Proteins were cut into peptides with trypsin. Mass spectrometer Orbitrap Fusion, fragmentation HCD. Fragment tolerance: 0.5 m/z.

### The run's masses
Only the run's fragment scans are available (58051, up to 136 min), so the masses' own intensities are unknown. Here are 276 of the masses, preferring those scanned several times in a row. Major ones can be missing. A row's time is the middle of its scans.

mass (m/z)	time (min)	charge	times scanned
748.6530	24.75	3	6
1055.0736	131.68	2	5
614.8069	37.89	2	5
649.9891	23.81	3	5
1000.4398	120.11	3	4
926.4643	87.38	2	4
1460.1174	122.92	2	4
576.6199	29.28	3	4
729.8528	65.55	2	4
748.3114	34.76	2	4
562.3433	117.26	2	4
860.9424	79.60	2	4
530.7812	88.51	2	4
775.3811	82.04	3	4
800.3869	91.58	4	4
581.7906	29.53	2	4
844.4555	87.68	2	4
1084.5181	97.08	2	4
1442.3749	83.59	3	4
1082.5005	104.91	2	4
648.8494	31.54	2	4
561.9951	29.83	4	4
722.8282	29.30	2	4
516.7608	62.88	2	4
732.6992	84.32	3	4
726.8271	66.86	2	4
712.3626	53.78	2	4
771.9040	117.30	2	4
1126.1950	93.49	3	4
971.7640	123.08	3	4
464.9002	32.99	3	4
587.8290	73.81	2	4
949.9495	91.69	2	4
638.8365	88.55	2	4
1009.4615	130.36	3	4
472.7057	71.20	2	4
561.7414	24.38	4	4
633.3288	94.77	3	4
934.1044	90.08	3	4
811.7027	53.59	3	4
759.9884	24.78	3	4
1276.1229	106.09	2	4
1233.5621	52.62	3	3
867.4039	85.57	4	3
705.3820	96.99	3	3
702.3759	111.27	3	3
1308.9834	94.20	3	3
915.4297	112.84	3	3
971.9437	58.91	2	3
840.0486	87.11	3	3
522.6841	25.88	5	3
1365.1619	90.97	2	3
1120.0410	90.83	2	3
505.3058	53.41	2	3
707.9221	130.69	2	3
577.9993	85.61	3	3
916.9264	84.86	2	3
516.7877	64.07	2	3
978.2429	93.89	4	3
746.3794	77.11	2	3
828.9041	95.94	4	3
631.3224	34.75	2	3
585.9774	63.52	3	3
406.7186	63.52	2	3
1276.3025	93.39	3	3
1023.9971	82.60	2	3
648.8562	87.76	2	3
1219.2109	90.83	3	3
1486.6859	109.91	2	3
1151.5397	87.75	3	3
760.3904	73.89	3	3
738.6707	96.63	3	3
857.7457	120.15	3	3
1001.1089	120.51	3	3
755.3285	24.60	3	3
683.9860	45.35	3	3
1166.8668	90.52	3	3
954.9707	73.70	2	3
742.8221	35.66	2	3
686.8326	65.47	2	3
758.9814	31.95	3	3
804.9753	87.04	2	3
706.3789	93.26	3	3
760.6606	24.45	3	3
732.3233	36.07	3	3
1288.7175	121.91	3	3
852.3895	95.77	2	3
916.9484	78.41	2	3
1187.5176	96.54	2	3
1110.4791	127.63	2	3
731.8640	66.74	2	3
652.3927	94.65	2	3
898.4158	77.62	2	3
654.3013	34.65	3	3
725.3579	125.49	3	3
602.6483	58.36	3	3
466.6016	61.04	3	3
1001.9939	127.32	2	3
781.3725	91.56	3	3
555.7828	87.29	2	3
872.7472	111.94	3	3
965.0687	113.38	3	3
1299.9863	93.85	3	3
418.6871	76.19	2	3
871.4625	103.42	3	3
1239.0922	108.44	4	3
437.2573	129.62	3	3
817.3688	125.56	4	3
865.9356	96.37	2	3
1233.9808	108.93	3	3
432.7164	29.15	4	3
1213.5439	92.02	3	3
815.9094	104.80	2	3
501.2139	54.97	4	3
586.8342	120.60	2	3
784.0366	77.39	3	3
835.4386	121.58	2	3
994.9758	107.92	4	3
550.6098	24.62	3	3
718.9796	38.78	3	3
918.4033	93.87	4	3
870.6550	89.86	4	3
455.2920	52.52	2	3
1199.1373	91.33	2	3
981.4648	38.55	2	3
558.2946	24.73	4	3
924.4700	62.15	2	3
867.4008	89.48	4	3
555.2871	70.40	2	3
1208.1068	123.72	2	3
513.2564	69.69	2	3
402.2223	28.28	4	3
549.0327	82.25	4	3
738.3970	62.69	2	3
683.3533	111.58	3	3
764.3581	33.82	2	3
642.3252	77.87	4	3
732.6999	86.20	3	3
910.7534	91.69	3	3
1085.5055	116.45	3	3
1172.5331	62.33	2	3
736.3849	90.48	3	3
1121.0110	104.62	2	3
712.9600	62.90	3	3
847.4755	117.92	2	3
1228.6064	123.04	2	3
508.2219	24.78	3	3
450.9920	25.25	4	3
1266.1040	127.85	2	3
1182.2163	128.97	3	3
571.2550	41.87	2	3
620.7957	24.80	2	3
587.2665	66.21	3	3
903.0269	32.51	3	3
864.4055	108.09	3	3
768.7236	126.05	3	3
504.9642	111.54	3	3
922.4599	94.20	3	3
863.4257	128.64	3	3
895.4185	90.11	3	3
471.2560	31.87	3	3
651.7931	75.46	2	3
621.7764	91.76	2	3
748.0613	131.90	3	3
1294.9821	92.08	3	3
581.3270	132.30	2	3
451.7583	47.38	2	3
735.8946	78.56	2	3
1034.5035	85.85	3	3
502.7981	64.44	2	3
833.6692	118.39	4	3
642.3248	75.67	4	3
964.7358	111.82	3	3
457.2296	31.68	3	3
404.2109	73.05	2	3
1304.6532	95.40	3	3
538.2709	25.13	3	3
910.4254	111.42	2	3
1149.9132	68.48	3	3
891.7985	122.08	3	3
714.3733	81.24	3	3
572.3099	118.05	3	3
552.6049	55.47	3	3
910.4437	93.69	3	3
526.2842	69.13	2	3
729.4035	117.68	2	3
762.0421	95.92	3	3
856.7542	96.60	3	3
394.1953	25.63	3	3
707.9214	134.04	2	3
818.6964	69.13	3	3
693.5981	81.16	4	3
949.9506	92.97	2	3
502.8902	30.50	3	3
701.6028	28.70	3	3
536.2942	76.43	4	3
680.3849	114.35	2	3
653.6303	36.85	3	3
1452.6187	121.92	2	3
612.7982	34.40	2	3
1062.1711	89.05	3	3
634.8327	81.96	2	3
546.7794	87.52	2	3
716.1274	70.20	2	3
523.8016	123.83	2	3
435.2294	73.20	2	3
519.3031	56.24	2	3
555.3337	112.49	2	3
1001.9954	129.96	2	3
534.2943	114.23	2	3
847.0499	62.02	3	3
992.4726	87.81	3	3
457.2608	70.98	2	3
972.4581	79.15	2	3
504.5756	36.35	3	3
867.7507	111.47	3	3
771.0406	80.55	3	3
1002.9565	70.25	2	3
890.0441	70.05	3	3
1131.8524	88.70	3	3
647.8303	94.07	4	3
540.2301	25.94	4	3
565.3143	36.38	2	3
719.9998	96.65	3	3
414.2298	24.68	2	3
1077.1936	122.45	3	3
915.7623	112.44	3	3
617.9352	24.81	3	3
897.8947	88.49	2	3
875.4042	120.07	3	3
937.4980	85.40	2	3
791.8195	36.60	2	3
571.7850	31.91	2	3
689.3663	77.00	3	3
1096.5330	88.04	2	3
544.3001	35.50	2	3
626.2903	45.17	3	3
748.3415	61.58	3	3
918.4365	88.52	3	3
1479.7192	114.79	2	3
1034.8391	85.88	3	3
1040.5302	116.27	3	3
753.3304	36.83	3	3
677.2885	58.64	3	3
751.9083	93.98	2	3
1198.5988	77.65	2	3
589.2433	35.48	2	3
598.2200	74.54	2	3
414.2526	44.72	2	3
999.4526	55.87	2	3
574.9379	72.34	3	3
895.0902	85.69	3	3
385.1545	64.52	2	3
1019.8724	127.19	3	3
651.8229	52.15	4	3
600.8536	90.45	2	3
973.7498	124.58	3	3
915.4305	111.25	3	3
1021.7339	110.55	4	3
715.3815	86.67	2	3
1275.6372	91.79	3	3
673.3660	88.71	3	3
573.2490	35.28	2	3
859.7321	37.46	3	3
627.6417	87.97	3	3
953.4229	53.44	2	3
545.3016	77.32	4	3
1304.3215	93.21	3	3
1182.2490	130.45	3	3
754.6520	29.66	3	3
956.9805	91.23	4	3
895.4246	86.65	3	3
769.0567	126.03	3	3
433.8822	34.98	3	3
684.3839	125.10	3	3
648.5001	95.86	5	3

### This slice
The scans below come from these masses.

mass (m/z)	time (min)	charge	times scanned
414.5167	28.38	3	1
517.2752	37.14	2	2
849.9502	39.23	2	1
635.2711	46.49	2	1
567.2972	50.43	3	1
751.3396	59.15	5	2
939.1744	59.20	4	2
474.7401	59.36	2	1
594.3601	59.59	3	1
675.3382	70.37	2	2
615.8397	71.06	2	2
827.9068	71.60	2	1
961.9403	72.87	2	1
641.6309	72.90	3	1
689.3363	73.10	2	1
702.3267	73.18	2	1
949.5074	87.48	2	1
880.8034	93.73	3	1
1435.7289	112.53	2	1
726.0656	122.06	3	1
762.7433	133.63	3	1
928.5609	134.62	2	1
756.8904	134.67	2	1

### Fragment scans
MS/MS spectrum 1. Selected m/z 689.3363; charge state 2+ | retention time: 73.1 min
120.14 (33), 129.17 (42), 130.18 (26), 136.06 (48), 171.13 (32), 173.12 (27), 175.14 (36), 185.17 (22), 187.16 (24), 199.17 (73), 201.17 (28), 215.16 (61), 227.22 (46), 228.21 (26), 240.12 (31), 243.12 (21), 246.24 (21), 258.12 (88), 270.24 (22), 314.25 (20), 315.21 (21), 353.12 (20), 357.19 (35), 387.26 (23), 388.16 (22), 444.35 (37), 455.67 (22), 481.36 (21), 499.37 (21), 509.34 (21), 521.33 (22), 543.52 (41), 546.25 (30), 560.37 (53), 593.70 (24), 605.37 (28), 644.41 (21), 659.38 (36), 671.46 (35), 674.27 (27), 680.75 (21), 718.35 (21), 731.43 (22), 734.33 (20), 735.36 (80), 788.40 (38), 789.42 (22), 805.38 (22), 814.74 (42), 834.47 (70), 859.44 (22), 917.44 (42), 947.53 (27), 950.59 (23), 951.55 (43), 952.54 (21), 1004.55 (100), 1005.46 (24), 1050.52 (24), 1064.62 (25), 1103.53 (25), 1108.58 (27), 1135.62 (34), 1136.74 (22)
Peak labels:
- 175.14: y1
- 246.24: y2
- 546.25: y5
- 659.38: y6
- 788.40: y7
- 917.44: y8
- 1064.62: y9
- 1135.62: y10
- 243.12: b2
- 314.25: b3
- 1004.55: b9
- 215.16: a2
- 120.14: Imm-F
- 789.42: y7 isotope
- 1005.46: b9 isotope
- 1136.74: y10 isotope
Shortlist:
1. EIAFEELGS[+27.9949]QAR (confidence 0.85)

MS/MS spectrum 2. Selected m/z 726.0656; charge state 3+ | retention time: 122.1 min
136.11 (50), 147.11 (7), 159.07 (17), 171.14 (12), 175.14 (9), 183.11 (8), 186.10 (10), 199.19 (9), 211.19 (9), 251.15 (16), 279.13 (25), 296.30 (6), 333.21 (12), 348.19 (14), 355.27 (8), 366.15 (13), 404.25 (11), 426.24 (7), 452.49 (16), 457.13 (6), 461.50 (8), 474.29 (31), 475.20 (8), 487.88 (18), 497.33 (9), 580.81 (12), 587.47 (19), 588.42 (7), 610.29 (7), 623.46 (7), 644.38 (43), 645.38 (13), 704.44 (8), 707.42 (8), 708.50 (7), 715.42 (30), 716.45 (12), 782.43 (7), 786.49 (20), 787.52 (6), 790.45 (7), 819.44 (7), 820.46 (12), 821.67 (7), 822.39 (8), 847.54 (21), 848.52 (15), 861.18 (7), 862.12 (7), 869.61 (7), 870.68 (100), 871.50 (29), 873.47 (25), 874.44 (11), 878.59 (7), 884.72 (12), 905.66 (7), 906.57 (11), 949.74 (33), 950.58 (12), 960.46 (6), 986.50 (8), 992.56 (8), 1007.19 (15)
Peak labels:
- 175.14: y1
- 474.29: y4
- 644.38: y6
- 715.42: y7
- 786.49: y8
- 873.47: y9
- 986.50: y10
- 707.42: y15 2+
- 884.72: y19 2+
- 199.19: b2
- 296.30: b3
- 905.66: b10
- 992.56: b22-H2O 2+
- 171.14: a2
- 475.20: y4 isotope
- 645.38: y6 isotope
- 716.45: y7 isotope
- 787.52: y8 isotope
- 874.44: y9 isotope
Shortlist:
1. VVPLPGPCAAITALSAAGLPSDR (confidence 0.90)

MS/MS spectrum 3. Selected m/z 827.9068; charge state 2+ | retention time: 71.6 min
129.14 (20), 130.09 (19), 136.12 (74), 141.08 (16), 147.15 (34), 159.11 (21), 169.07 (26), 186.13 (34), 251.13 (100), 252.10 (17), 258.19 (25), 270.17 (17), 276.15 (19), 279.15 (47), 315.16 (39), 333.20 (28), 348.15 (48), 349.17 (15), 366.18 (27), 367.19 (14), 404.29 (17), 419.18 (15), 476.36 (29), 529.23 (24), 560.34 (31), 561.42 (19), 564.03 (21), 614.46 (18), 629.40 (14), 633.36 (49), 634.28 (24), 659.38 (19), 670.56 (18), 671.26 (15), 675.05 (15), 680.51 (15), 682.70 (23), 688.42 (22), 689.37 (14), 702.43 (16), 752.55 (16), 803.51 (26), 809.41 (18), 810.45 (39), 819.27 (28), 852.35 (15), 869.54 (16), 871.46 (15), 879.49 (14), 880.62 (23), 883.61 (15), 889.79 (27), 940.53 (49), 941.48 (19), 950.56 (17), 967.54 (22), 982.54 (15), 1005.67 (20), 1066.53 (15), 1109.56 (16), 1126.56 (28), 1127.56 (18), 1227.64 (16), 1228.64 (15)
Peak labels:
- 147.15: y1
- 276.15: y2
- 476.36: y4
- 688.42: y6
- 803.51: y7
- 940.53: y8
- 1126.56: y9
- 564.03: y9 2+
- 1227.64: y10
- 614.46: y10 2+
- 186.13: b2
- 315.16: b3
- 529.23: b5
- 852.35: b7
- 967.54: b8
- 1066.53: b9
- 129.14: y1-H2O
- 258.19: y2-H2O
- 1109.56: y9-NH3
- 169.07: b2-NH3
- 159.11: Imm-W
- 941.48: y8 isotope
- 1127.56: y9 isotope
- 1228.64: y10 isotope
Shortlist:
1. ANELTWHDVLAEEK (confidence 0.99)

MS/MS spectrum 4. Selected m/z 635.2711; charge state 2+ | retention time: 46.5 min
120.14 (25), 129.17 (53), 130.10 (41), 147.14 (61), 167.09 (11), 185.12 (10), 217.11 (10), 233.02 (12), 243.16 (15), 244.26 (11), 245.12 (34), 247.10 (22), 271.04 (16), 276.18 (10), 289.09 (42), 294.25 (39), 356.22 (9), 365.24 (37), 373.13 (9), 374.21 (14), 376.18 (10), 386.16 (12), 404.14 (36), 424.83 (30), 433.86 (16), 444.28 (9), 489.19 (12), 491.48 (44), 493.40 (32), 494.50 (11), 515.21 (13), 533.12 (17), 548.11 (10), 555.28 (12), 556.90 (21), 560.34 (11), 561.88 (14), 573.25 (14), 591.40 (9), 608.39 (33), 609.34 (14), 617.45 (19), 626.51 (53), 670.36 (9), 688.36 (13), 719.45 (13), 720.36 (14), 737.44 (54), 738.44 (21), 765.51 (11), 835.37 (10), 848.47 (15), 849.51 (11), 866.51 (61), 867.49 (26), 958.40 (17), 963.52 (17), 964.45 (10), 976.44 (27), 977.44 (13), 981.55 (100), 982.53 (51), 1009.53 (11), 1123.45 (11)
Peak labels:
- 147.14: y1
- 294.25: y2
- 365.24: y3
- 493.40: y4
- 608.39: y5
- 737.44: y6
- 866.51: y7
- 433.86: y7 2+
- 981.55: y8
- 491.48: y8 2+
- 556.90: y9 2+
- 289.09: b2
- 404.14: b3
- 533.12: b4
- 976.44: b8
- 1123.45: b9
- 129.17: y1-H2O
- 276.18: y2-H2O
- 591.40: y5-NH3
- 719.45: y6-H2O
- 720.36: y6-NH3
- 848.47: y7-H2O
- 963.52: y8-H2O
- 271.04: b2-H2O
- 386.16: b3-H2O
- 515.21: b4-H2O
- 958.40: b8-H2O
- 376.18: a3
- 626.51: prec-H2O 2+
- 120.14: Imm-F
- 494.50: y4 isotope
- 609.34: y5 isotope
- 738.44: y6 isotope
- 867.49: y7 isotope
- 977.44: b8 isotope
- 982.53: y8 isotope
Shortlist:
1. [+27.9949]-EMDEEDKAFK (confidence 0.85)

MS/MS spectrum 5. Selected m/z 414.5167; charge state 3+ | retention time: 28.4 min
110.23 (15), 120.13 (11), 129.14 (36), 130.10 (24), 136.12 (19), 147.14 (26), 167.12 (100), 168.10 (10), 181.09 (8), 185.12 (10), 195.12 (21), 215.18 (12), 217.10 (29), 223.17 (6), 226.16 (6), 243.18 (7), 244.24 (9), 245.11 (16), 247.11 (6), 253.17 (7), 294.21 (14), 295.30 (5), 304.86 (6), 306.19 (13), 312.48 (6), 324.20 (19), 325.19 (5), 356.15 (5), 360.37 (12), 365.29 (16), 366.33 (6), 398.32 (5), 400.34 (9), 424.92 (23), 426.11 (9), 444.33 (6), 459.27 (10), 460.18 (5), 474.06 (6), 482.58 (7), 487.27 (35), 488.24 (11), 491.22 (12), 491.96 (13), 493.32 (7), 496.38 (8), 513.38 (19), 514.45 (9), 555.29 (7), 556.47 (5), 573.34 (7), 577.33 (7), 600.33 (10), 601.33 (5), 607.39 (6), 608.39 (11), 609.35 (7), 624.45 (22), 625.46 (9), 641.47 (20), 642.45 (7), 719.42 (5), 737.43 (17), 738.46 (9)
Against scan 4, the neutral mass is about 28.00 Da lighter. The peaks in common include scan 4's y1, y2, y3, y4, y5, y6 and y8 2+.
Peak labels:
- 147.14: y1
- 294.21: y2
- 365.29: y3
- 493.32: y4
- 608.39: y5
- 304.86: y5 2+
- 737.43: y6
- 491.22: y8 2+
- 129.14: y1-H2O
- 719.42: y6-H2O
- 243.18: b2-H2O
- 487.27: b4-H2O
- 120.13: Imm-F
- 366.33: y3 isotope
- 488.24: b4-H2O isotope
- 738.46: y6 isotope
Shortlist:
1. EMDEEDKAFK (confidence 0.99)

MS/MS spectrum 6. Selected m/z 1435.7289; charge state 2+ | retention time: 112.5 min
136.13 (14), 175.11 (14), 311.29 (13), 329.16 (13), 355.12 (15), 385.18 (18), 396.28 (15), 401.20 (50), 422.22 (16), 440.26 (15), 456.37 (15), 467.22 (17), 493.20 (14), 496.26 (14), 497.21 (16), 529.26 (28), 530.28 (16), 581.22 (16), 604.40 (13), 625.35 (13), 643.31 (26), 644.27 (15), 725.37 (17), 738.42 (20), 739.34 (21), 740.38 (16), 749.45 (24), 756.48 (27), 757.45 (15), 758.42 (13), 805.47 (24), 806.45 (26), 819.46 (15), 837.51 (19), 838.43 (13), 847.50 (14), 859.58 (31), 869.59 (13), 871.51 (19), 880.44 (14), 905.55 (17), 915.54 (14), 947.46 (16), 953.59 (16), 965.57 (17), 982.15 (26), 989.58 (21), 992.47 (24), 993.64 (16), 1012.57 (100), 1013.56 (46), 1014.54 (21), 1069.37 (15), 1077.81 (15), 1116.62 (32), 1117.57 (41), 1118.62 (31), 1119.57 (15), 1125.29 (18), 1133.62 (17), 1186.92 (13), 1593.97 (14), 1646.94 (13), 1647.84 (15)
Peak labels:
- 175.11: y1
- 401.20: y3
- 529.26: y4
- 915.54: y7
- 1012.57: y8
- 1646.94: y15
- 329.16: b4
- 837.51: b10
- 965.57: b12
- 625.35: y5-NH3
- 311.29: b4-H2O
- 819.46: b10-H2O
- 947.46: b12-H2O
- 1013.56: y8 isotope
- 1647.84: y15 isotope
Shortlist:
1. GSSPLGPAGLGAEEPAAGPQLPSWLQPER with an M+1 precursor (confidence 0.90)

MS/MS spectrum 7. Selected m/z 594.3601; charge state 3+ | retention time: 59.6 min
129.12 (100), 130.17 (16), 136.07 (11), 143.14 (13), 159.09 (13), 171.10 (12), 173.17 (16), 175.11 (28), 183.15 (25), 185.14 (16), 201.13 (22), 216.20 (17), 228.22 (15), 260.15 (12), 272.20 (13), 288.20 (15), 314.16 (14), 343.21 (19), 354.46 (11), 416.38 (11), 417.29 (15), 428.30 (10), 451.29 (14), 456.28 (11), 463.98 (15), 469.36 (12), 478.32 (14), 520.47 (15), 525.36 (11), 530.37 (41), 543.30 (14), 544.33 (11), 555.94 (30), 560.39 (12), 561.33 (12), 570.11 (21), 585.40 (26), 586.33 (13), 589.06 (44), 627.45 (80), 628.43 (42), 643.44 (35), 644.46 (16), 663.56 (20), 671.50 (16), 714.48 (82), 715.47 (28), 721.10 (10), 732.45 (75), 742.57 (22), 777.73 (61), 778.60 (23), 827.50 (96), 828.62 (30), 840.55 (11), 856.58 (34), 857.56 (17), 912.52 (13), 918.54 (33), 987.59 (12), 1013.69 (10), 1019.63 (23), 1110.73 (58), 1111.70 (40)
Peak labels:
- 175.11: y1
- 416.38: y3
- 530.37: y4
- 643.44: y5
- 714.48: y6
- 827.50: y7
- 463.98: y8 2+
- 1013.69: y9
- 1110.73: y10
- 555.94: y10 2+
- 663.56: y12 2+
- 721.10: y13 2+
- 777.73: y14 2+
- 228.22: b2
- 171.10: b3 2+
- 456.28: b4
- 543.30: b5
- 272.20: b5 2+
- 671.50: b6
- 570.11: b11 2+
- 428.30: b8 2+ or a4
- 525.36: b5-H2O or b10-H2O 2+
- 644.46: y5 isotope
- 715.47: y6 isotope
- 828.62: y7 isotope
- 1111.70: y10 isotope
Shortlist:
1. KVLDSKPSVLALNIQR (confidence 0.99)

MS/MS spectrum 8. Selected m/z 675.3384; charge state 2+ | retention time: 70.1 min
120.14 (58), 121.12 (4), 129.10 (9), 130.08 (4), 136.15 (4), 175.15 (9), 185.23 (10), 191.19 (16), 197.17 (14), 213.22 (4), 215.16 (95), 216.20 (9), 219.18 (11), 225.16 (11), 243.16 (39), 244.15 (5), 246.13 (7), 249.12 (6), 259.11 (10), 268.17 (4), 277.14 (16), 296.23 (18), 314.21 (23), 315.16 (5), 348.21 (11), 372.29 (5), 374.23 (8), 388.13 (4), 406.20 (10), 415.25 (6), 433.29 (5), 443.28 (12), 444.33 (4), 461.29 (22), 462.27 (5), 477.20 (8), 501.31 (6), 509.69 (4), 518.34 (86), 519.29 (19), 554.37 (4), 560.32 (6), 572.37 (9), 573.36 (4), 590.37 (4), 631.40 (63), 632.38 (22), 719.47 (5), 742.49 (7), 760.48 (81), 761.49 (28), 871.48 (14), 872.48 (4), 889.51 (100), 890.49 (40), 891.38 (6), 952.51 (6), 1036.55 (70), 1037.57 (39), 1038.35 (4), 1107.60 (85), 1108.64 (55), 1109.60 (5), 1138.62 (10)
Relative to scan 1, the neutral mass is about 28.00 Da lighter. Recurring here: scan 1's b2, b3, y1 and y2. Moved by the same mass: scan 1's y5 to 518.34, y6 to 631.40, y7 to 760.48, y8 to 889.51, y9 to 1036.55.
Peak labels:
- 175.15: y1
- 246.13: y2
- 374.23: y3
- 518.34: y5
- 631.40: y6
- 760.48: y7
- 889.51: y8
- 1036.55: y9
- 1107.60: y10
- 554.37: y10 2+
- 243.16: b2
- 314.21: b3
- 590.37: b5
- 719.47: b6
- 501.31: y5-NH3
- 742.49: y7-H2O
- 225.16: b2-H2O
- 296.23: b3-H2O
- 572.37: b5-H2O
- 215.16: a2
- 433.29: a4
- 443.28: b4-H2O or y4-H2O
- 461.29: b4 or y4
- 871.48: b8-H2O or y8-H2O
- 120.14: Imm-F
- 519.29: y5 isotope
- 573.36: b5-H2O isotope
- 632.38: y6 isotope
- 761.49: y7 isotope
- 890.49: y8 isotope
- 1037.57: y9 isotope
- 1108.64: y10 isotope
Shortlist:
1. EIAFEELGSQAR (confidence 0.99)

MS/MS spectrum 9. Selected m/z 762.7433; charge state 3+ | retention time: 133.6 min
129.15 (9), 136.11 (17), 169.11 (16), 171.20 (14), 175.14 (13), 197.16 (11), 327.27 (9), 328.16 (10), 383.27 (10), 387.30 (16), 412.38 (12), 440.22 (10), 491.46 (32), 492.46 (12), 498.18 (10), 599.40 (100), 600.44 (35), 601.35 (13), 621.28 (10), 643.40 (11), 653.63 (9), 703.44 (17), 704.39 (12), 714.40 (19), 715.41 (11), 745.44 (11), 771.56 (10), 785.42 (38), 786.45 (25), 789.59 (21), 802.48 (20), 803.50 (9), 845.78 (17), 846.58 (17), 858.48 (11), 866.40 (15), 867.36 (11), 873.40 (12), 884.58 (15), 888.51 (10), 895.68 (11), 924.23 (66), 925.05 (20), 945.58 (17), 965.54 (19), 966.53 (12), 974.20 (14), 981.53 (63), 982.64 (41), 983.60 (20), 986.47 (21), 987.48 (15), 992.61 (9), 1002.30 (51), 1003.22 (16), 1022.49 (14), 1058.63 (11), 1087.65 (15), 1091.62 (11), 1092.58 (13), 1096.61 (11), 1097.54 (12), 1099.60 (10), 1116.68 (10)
Peak labels: no assignments
Shortlist: no confident match

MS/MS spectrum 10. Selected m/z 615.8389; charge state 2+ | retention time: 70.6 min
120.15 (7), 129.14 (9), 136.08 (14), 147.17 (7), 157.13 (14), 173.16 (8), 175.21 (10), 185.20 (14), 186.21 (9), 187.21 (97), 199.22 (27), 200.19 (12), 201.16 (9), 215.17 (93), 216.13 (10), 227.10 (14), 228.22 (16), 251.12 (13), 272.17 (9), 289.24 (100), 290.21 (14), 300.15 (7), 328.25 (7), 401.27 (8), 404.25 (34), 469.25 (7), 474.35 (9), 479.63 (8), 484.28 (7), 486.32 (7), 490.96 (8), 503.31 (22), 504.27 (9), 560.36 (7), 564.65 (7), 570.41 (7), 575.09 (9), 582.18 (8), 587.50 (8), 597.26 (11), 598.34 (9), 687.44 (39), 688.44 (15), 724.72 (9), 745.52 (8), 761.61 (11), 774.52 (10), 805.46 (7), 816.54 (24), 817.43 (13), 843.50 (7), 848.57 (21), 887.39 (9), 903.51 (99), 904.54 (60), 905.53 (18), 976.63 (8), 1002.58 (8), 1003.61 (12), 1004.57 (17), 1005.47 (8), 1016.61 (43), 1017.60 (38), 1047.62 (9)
Peak labels:
- 175.21: y1
- 289.24: y2
- 404.25: y3
- 503.31: y4
- 687.44: y6
- 816.54: y7
- 903.51: y8
- 1016.61: y9
- 215.17: b2
- 328.25: b3
- 157.13: y1-H2O
- 272.17: y2-NH3
- 486.32: y4-NH3
- 187.21: a2
- 504.27: y4 isotope
- 688.44: y6 isotope
- 817.43: y7 isotope
- 904.54: y8 isotope
Shortlist:
1. TLISEALVN[+0.9840]NR (confidence 0.70)
2. TLISEALVNN[+0.9840]R (confidence 0.25)

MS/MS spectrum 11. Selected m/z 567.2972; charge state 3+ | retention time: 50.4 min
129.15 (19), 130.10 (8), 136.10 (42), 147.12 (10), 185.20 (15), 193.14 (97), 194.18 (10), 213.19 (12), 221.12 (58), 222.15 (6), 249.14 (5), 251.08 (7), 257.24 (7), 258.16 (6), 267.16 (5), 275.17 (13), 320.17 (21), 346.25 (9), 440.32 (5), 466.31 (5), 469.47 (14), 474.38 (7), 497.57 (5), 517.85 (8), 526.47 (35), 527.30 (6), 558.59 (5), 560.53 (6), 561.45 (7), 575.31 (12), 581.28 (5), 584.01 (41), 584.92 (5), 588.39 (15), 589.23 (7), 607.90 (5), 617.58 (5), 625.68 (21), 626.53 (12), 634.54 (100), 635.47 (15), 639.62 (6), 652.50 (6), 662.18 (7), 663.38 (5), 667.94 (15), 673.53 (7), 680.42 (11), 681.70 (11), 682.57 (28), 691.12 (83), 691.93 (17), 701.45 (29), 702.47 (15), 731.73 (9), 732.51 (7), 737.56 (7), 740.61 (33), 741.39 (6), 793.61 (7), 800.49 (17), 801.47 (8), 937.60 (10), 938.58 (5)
Peak labels:
- 147.12: y1
- 275.17: y2
- 346.25: y3
- 474.38: y4
- 588.39: y5
- 701.45: y6
- 800.49: y7
- 937.60: y8
- 469.47: y8 2+
- 526.47: y9 2+
- 584.01: y10 2+
- 634.54: y11 2+
- 691.12: y12 2+
- 740.61: y13 2+
- 221.12: b2
- 320.17: b3
- 129.15: y1-H2O
- 257.24: y2-H2O
- 193.14: a2
- 136.10: Imm-Y
- 589.23: y5 isotope
- 702.47: y6 isotope
- 801.47: y7 isotope
- 938.58: y8 isotope
Shortlist:
1. GYVLTN[+0.9840]NHVINQAQK (confidence 0.55)
2. GYVLTNN[+0.9840]HVINQAQK (confidence 0.35)

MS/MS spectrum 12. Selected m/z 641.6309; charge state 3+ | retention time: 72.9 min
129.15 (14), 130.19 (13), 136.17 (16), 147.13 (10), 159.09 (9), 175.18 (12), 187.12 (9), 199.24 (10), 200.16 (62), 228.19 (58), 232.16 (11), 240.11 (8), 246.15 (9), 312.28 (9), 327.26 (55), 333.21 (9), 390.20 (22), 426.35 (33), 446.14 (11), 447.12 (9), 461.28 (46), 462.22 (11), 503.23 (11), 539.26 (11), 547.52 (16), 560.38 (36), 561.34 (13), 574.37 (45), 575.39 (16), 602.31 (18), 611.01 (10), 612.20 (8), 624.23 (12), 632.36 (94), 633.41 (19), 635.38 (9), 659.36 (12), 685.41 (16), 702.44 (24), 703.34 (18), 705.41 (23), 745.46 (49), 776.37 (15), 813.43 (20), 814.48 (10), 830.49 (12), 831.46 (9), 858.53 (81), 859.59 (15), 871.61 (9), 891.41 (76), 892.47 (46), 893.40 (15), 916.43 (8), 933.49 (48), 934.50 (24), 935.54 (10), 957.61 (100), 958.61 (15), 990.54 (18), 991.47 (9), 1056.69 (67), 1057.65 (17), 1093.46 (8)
Peak labels:
- 147.13: y1
- 333.21: y3
- 390.20: y4
- 461.28: y5
- 574.37: y6
- 702.44: y7
- 830.49: y8
- 933.49: y9
- 503.23: b4
- 602.31: b5
- 705.41: b6
- 776.37: b7
- 891.41: b8
- 446.14: b8 2+
- 990.54: b9
- 1093.46: b10
- 547.52: b10 2+
- 685.41: y7-NH3
- 813.43: y8-NH3
- 916.43: y9-NH3
- 129.15: y1-H2O or b2 2+
- 462.22: y5 isotope
- 575.39: y6 isotope
- 814.48: y8-NH3 isotope
- 892.47: b8 isotope
- 934.50: y9 isotope
- 991.47: b9 isotope
Shortlist:
1. KQMDVCADVCQQIAGGEK (confidence 0.90)

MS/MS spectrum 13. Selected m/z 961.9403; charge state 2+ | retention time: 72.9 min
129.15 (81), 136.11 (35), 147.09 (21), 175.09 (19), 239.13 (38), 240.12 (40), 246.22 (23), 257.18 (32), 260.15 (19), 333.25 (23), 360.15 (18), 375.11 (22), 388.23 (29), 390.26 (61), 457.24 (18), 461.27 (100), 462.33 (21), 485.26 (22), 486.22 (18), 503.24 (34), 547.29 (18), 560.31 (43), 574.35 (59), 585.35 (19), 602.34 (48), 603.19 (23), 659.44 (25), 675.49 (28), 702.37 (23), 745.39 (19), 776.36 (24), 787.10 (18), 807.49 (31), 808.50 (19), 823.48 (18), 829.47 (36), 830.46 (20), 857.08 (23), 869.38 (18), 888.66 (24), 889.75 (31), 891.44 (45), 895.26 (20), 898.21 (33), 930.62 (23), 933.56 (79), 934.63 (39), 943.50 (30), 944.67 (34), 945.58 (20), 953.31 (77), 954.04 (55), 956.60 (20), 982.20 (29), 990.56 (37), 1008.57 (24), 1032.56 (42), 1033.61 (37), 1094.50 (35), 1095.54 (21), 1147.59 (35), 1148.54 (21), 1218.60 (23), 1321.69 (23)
Same neutral mass as scan 12, in a different charge state and at about the same time. The peaks in common include that scan's y1, y3, y4, y5, y6, y7, y8 and y9.
Peak labels:
- 147.09: y1
- 333.25: y3
- 390.26: y4
- 461.27: y5
- 574.35: y6
- 702.37: y7
- 830.46: y8
- 933.56: y9
- 1032.56: y10
- 1147.59: y11
- 1218.60: y12
- 1321.69: y13
- 898.21: y17 2+
- 257.18: b2
- 388.23: b3
- 503.24: b4
- 602.34: b5
- 776.36: b7
- 891.44: b8
- 990.56: b9
- 547.29: b10 2+
- 675.49: b12 2+
- 129.15: y1-H2O
- 239.13: b2-H2O
- 240.12: b2-NH3
- 485.26: b4-H2O
- 585.35: b5-NH3
- 360.15: a3
- 953.31: prec-H2O 2+
- 462.33: y5 isotope
- 603.19: b5 isotope
- 934.63: y9 isotope
- 1148.54: y11 isotope
Shortlist:
1. KQMDVCADVCQQIAGGEK (confidence 0.90)

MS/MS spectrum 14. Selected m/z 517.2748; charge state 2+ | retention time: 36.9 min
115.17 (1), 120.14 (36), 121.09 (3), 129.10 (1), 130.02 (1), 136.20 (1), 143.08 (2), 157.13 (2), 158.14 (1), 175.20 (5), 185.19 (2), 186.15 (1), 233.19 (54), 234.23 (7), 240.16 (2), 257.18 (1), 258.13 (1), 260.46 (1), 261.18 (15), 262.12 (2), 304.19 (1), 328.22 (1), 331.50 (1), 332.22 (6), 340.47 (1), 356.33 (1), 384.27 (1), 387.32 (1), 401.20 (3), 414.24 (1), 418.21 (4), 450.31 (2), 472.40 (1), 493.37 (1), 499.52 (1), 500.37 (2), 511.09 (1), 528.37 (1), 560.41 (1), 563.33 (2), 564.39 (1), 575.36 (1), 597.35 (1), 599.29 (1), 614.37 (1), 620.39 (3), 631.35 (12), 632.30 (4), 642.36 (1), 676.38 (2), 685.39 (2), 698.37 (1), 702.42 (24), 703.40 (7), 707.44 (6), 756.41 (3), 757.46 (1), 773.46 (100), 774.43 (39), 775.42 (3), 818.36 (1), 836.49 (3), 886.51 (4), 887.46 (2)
Peak labels:
- 175.20: y1
- 418.21: y3
- 631.35: y5
- 702.42: y6
- 773.46: y7
- 886.51: y8
- 261.18: b2
- 332.22: b3
- 401.20: y3-NH3
- 756.41: y7-NH3
- 233.19: a2
- 632.30: y5 isotope
- 703.40: y6 isotope
- 757.46: y7-NH3 isotope
- 774.43: y7 isotope
- 887.46: y8 isotope
Shortlist:
1. FIAANVNER (confidence 0.99)

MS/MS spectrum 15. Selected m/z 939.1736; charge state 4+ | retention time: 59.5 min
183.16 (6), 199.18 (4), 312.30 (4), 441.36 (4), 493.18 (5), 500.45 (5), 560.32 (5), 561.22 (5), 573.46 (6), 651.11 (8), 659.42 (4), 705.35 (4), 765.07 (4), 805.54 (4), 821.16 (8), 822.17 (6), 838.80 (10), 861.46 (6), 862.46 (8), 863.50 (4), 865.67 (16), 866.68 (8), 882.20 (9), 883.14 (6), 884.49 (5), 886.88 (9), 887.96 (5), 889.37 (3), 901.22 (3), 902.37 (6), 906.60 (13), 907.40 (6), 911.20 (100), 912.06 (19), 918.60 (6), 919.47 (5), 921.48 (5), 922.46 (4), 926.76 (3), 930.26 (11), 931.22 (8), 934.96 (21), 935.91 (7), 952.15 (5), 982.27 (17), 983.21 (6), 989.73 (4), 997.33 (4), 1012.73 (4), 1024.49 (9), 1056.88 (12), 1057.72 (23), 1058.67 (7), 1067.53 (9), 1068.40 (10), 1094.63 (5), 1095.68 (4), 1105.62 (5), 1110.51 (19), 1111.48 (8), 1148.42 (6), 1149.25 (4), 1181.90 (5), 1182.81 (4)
Peak labels:
- 805.54: y7
- 862.46: y8
- 865.67: y16 2+
- 1056.88: y20 2+
- 838.80: y25 3+
- 1024.49: y30 3+
- 1067.53: y31 3+
- 1110.51: y32 3+
- 312.30: b3
- 183.16: a2
- 982.27: b9-H2O or y9-NH3
- 863.50: y8 isotope
Shortlist:
1. IPTLEECDVCHGSGAKPGTQPQTCPTCHGSGQVQMR with an M+1 precursor (confidence 0.90)

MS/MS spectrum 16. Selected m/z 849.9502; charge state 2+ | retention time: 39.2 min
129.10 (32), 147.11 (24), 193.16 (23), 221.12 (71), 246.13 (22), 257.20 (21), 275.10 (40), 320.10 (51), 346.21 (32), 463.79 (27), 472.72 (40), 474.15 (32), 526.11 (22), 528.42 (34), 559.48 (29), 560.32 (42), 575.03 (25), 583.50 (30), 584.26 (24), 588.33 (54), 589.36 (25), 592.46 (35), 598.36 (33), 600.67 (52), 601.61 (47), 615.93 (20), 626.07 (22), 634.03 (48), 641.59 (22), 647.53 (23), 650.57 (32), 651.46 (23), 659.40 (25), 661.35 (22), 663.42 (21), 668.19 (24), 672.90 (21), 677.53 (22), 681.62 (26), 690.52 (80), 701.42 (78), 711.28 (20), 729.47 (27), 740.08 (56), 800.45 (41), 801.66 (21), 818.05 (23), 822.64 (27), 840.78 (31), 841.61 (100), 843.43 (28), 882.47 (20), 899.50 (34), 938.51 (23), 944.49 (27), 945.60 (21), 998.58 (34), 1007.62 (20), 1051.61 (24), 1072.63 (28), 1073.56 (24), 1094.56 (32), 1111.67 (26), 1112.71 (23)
Peak labels:
- 147.11: y1
- 275.10: y2
- 346.21: y3
- 474.15: y4
- 588.33: y5
- 701.42: y6
- 800.45: y7
- 1051.61: y9
- 583.50: y10 2+
- 634.03: y11 2+
- 690.52: y12 2+
- 740.08: y13 2+
- 221.12: b2
- 320.10: b3
- 899.50: b8
- 998.58: b9
- 1111.67: b10
- 677.53: b12 2+
- 129.10: y1-H2O
- 257.20: y2-H2O
- 882.47: b8-NH3
- 193.16: a2
- 840.78: prec-H2O 2+
- 589.36: y5 isotope
Shortlist:
1. GYVLTNNHVINQAQK (confidence 0.99)

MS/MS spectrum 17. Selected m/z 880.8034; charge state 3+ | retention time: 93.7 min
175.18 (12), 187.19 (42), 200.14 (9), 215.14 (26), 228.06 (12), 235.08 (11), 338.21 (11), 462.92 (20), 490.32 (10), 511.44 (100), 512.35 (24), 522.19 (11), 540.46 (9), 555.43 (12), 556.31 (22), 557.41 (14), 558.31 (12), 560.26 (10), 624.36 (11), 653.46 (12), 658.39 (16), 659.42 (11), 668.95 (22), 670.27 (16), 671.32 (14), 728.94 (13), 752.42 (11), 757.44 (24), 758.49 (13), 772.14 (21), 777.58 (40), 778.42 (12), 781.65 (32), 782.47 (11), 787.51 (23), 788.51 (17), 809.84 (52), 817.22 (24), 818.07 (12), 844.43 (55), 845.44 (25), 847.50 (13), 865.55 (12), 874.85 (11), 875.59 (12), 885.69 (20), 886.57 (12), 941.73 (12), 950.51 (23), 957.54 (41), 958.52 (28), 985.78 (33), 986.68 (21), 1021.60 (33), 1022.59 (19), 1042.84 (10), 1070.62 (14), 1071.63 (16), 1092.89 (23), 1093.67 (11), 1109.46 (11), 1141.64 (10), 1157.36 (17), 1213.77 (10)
Peak labels:
- 175.18: y1
- 658.39: y6
- 787.51: y7
- 462.92: y8 2+
- 1021.60: y9
- 511.44: y9 2+
- 781.65: y14 2+
- 817.22: y15 2+
- 885.69: y16 2+
- 985.78: y18 2+
- 1092.89: y20 2+
- 728.94: y20 3+
- 1157.36: y21 2+
- 1213.77: y22 2+
- 809.84: y22 3+
- 215.14: b2
- 653.46: b6-H2O
- 187.19: a2
- 540.46: b10 2+ or b5-H2O
- 874.85: prec-H2O 3+
- 1022.59: y9 isotope
Shortlist:
1. TILETLAEHAPIQSDPHELTAVVR (confidence 0.50)
2. TILETLAEHAPLQSDPHELTAVVR (confidence 0.50)

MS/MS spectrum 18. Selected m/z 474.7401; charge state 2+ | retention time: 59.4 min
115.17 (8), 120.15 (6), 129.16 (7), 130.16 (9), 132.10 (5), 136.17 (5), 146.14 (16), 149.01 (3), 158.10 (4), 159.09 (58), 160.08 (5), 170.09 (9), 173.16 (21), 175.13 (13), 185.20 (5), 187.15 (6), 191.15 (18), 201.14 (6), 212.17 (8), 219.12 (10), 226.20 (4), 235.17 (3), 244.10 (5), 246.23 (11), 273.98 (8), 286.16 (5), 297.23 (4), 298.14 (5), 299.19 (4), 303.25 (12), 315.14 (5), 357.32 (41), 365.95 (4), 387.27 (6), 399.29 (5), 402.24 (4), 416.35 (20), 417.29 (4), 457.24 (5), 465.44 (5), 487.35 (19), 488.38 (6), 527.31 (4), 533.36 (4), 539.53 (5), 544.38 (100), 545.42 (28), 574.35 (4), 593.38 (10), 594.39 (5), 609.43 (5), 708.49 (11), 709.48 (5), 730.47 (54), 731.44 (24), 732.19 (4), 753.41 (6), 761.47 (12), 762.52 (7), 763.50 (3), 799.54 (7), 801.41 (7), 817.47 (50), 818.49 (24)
Peak labels:
- 175.13: y1
- 246.23: y2
- 303.25: y3
- 416.35: y4
- 487.35: y5
- 544.38: y6
- 730.47: y7
- 817.47: y8
- 219.12: b2
- 533.36: b5
- 158.10: y1-NH3
- 286.16: y3-NH3
- 399.29: y4-NH3
- 527.31: y6-NH3
- 799.54: y8-H2O
- 201.14: b2-H2O
- 387.27: b3-H2O
- 191.15: a2
- 159.09: Imm-W
- 417.29: y4 isotope
- 488.38: y5 isotope
- 545.42: y6 isotope
- 731.44: y7 isotope
- 818.49: y8 isotope
Shortlist:
1. MSWGAIGAR (confidence 0.99)

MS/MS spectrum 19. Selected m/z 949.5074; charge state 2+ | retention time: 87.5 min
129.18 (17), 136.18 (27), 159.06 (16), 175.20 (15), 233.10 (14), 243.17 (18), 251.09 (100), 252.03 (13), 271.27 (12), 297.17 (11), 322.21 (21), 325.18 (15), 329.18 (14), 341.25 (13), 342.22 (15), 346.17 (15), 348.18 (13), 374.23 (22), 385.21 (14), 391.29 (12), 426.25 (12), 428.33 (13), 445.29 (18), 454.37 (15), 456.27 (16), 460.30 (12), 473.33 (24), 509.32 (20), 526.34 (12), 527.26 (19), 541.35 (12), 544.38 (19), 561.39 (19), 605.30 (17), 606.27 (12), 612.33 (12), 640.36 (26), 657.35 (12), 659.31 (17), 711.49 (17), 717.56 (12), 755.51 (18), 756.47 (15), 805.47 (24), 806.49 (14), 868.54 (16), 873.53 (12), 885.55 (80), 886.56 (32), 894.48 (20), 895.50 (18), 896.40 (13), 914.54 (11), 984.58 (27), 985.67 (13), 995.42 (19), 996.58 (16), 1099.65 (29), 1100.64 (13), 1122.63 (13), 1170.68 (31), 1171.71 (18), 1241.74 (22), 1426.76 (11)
Peak labels:
- 460.30: y4
- 561.39: y5
- 717.56: y7
- 885.55: y9
- 984.58: y10
- 1099.65: y11
- 1170.68: y12
- 1241.74: y13
- 374.23: b4
- 473.33: b5
- 657.35: b7
- 914.54: b10
- 129.18: y1-H2O
- 868.54: y9-NH3
- 456.27: b5-NH3
- 526.34: b6-H2O
- 527.26: b6-NH3
- 640.36: b7-NH3
- 711.49: b8-NH3
- 175.20: a2
- 346.17: a4
- 445.29: a5
- 544.38: b6 or y5-NH3
- 886.56: y9 isotope
- 985.67: y10 isotope
- 1100.64: y11 isotope
- 1171.71: y12 isotope
Shortlist:
1. MAGNVALAADVPAGVTLAEK (confidence 0.99)

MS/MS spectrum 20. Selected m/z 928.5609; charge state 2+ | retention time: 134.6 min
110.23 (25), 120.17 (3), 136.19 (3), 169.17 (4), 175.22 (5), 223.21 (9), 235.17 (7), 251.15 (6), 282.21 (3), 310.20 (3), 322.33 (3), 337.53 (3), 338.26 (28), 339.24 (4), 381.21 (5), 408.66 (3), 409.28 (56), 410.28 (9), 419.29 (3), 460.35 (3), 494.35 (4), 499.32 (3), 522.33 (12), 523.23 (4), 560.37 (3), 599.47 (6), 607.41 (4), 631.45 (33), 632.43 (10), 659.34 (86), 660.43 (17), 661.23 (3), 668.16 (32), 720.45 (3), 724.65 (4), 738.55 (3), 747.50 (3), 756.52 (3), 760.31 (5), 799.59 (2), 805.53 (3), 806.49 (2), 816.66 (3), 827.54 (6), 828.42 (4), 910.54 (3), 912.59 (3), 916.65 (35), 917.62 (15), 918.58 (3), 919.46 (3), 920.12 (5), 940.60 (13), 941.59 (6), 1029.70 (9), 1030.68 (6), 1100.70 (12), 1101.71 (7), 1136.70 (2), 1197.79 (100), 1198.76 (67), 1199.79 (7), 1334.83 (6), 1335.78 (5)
Peak labels:
- 175.22: y1
- 460.35: y4
- 607.41: y5
- 720.45: y6
- 916.65: y8
- 1029.70: y9
- 1100.70: y10
- 1197.79: y11
- 599.47: y11 2+
- 1334.83: y12
- 668.16: y12 2+
- 724.65: y13 2+
- 816.66: y15 2+
- 338.26: b3
- 409.28: b4
- 522.33: b5
- 659.34: b6
- 756.52: b7
- 827.54: b8
- 940.60: b9
- 1136.70: b11
- 738.55: b7-H2O
- 310.20: a3
- 381.21: a4
- 494.35: a5
- 631.45: a6
- 799.59: a8
- 912.59: a9
- 110.23: Imm-H
- 120.17: Imm-F
- 410.28: b4 isotope
- 523.23: b5 isotope
- 660.43: b6 isotope
- 828.42: b8 isotope
- 917.62: y8 isotope
- 941.59: b9 isotope
- 1030.68: y9 isotope
- 1101.71: y10 isotope
- 1198.76: y11 isotope
- 1335.78: y12 isotope
Shortlist:
1. [-17.0265]-QLLALHPALPVLFLTAR (confidence 0.99)

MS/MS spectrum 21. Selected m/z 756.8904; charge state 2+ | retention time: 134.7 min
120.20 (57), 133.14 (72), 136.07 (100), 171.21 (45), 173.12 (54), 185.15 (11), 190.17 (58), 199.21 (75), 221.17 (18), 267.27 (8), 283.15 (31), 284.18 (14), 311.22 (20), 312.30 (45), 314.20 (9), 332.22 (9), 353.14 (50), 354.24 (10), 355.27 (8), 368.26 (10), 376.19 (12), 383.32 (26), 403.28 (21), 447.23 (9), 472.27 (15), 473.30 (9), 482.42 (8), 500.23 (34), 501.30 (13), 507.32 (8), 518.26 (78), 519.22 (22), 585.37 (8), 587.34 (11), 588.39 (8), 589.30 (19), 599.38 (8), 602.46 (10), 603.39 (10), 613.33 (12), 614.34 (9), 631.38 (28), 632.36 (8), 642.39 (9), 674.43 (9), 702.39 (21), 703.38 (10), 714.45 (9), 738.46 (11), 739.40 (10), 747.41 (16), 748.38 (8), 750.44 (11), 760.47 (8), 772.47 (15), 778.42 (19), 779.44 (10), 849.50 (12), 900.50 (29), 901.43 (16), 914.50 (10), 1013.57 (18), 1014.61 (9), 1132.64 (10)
Peak labels:
- 133.14: y1
- 190.17: y2
- 353.14: y3
- 500.23: y4
- 613.33: y5
- 199.21: b2
- 312.30: b3
- 383.32: b4
- 714.45: b7
- 900.50: b9
- 1013.57: b10
- 173.12: y2-NH3
- 482.42: y4-H2O
- 171.21: a2
- 120.20: Imm-F
- 136.07: Imm-Y
- 354.24: y3 isotope
- 501.30: y4 isotope
- 901.43: b9 isotope
- 1014.61: b10 isotope
Shortlist:
1. VVIAPSFADIFYGN (confidence 0.99)

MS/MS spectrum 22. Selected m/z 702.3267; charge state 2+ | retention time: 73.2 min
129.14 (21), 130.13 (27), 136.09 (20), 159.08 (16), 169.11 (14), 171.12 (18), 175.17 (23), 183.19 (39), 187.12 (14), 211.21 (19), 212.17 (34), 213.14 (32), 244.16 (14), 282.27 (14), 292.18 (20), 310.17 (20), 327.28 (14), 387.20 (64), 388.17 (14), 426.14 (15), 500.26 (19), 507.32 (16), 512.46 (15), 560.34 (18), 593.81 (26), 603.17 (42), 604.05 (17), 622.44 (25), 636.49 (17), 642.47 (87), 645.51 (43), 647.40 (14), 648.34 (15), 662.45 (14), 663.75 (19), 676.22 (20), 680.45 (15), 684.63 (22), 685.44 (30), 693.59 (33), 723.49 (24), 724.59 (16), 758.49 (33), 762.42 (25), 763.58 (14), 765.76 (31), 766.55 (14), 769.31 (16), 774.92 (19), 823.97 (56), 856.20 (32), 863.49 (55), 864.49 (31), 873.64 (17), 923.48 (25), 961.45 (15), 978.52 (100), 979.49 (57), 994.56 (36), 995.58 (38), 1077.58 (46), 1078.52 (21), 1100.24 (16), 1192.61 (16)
Peak labels:
- 175.17: y1
- 387.20: y3
- 500.26: y4
- 647.40: y5
- 762.42: y6
- 863.49: y7
- 978.52: y8
- 1077.58: y9
- 1192.61: y10
- 645.51: y11 2+
- 212.17: b2
- 327.28: b3
- 426.14: b4
- 642.47: b6
- 961.45: y8-NH3
- 310.17: b3-NH3
- 693.59: prec-H2O 2+
- 388.17: y3 isotope
- 763.58: y6 isotope
- 864.49: y7 isotope
- 979.49: y8 isotope
- 1078.52: y9 isotope
Shortlist:
1. NPDVDTS[+27.9949]FLPDR (confidence 0.85)

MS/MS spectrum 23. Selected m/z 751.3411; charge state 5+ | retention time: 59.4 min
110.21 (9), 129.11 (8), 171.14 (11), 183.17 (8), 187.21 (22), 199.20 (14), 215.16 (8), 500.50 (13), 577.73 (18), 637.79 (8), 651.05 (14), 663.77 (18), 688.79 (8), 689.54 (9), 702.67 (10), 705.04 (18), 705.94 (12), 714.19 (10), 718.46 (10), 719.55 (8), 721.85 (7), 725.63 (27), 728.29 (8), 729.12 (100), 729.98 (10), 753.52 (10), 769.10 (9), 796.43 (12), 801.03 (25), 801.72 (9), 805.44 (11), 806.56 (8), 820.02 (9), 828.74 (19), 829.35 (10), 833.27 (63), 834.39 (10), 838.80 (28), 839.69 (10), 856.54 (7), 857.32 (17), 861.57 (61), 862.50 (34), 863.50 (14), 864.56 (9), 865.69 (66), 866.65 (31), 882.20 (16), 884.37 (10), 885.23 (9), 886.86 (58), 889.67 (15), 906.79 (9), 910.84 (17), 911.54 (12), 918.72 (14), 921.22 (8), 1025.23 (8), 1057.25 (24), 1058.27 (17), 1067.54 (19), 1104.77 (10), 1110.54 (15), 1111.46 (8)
Peak labels:
- 718.46: y6
- 805.44: y7
- 651.05: y12 2+
- 865.69: y16 2+
- 1057.25: y20 2+
- 856.54: y16-H2O 2+
- 183.17: a2
- 918.72: y27 3+ or b27 3+
- 110.21: Imm-H
Shortlist:
1. IPTLEECDVCHGSGAKPGTQPQTCPTCHGSGQVQMR (confidence 0.90)

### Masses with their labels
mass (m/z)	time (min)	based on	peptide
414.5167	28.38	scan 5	EMDEEDKAFK
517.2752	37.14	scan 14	FIAANVNER
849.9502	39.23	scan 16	GYVLTNNHVINQAQK
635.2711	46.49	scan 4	[+27.9949]-EMDEEDKAFK
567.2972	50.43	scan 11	GYVLTN[+0.9840]NHVINQAQK (site uncertain)
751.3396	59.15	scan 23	IPTLEECDVCHGSGAKPGTQPQTCPTCHGSGQVQMR
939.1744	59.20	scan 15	IPTLEECDVCHGSGAKPGTQPQTCPTCHGSGQVQMR with an M+1 precursor
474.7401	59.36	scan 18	MSWGAIGAR
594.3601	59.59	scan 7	KVLDSKPSVLALNIQR
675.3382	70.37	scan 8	EIAFEELGSQAR
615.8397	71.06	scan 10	TLISEALVN[+0.9840]NR (site uncertain)
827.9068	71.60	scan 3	ANELTWHDVLAEEK
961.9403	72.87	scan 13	KQMDVCADVCQQIAGGEK
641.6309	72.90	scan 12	KQMDVCADVCQQIAGGEK
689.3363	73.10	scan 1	EIAFEELGS[+27.9949]QAR
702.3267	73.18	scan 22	NPDVDTS[+27.9949]FLPDR
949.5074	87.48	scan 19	MAGNVALAADVPAGVTLAEK
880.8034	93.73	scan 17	TILETLAEHAPIQSDPHELTAVVR (I or L uncertain)
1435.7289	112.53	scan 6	GSSPLGPAGLGAEEPAAGPQLPSWLQPER with an M+1 precursor
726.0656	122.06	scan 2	VVPLPGPCAAITALSAAGLPSDR
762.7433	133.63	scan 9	unlabelled
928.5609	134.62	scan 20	[-17.0265]-QLLALHPALPVLFLTAR
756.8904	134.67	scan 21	VVIAPSFADIFYGN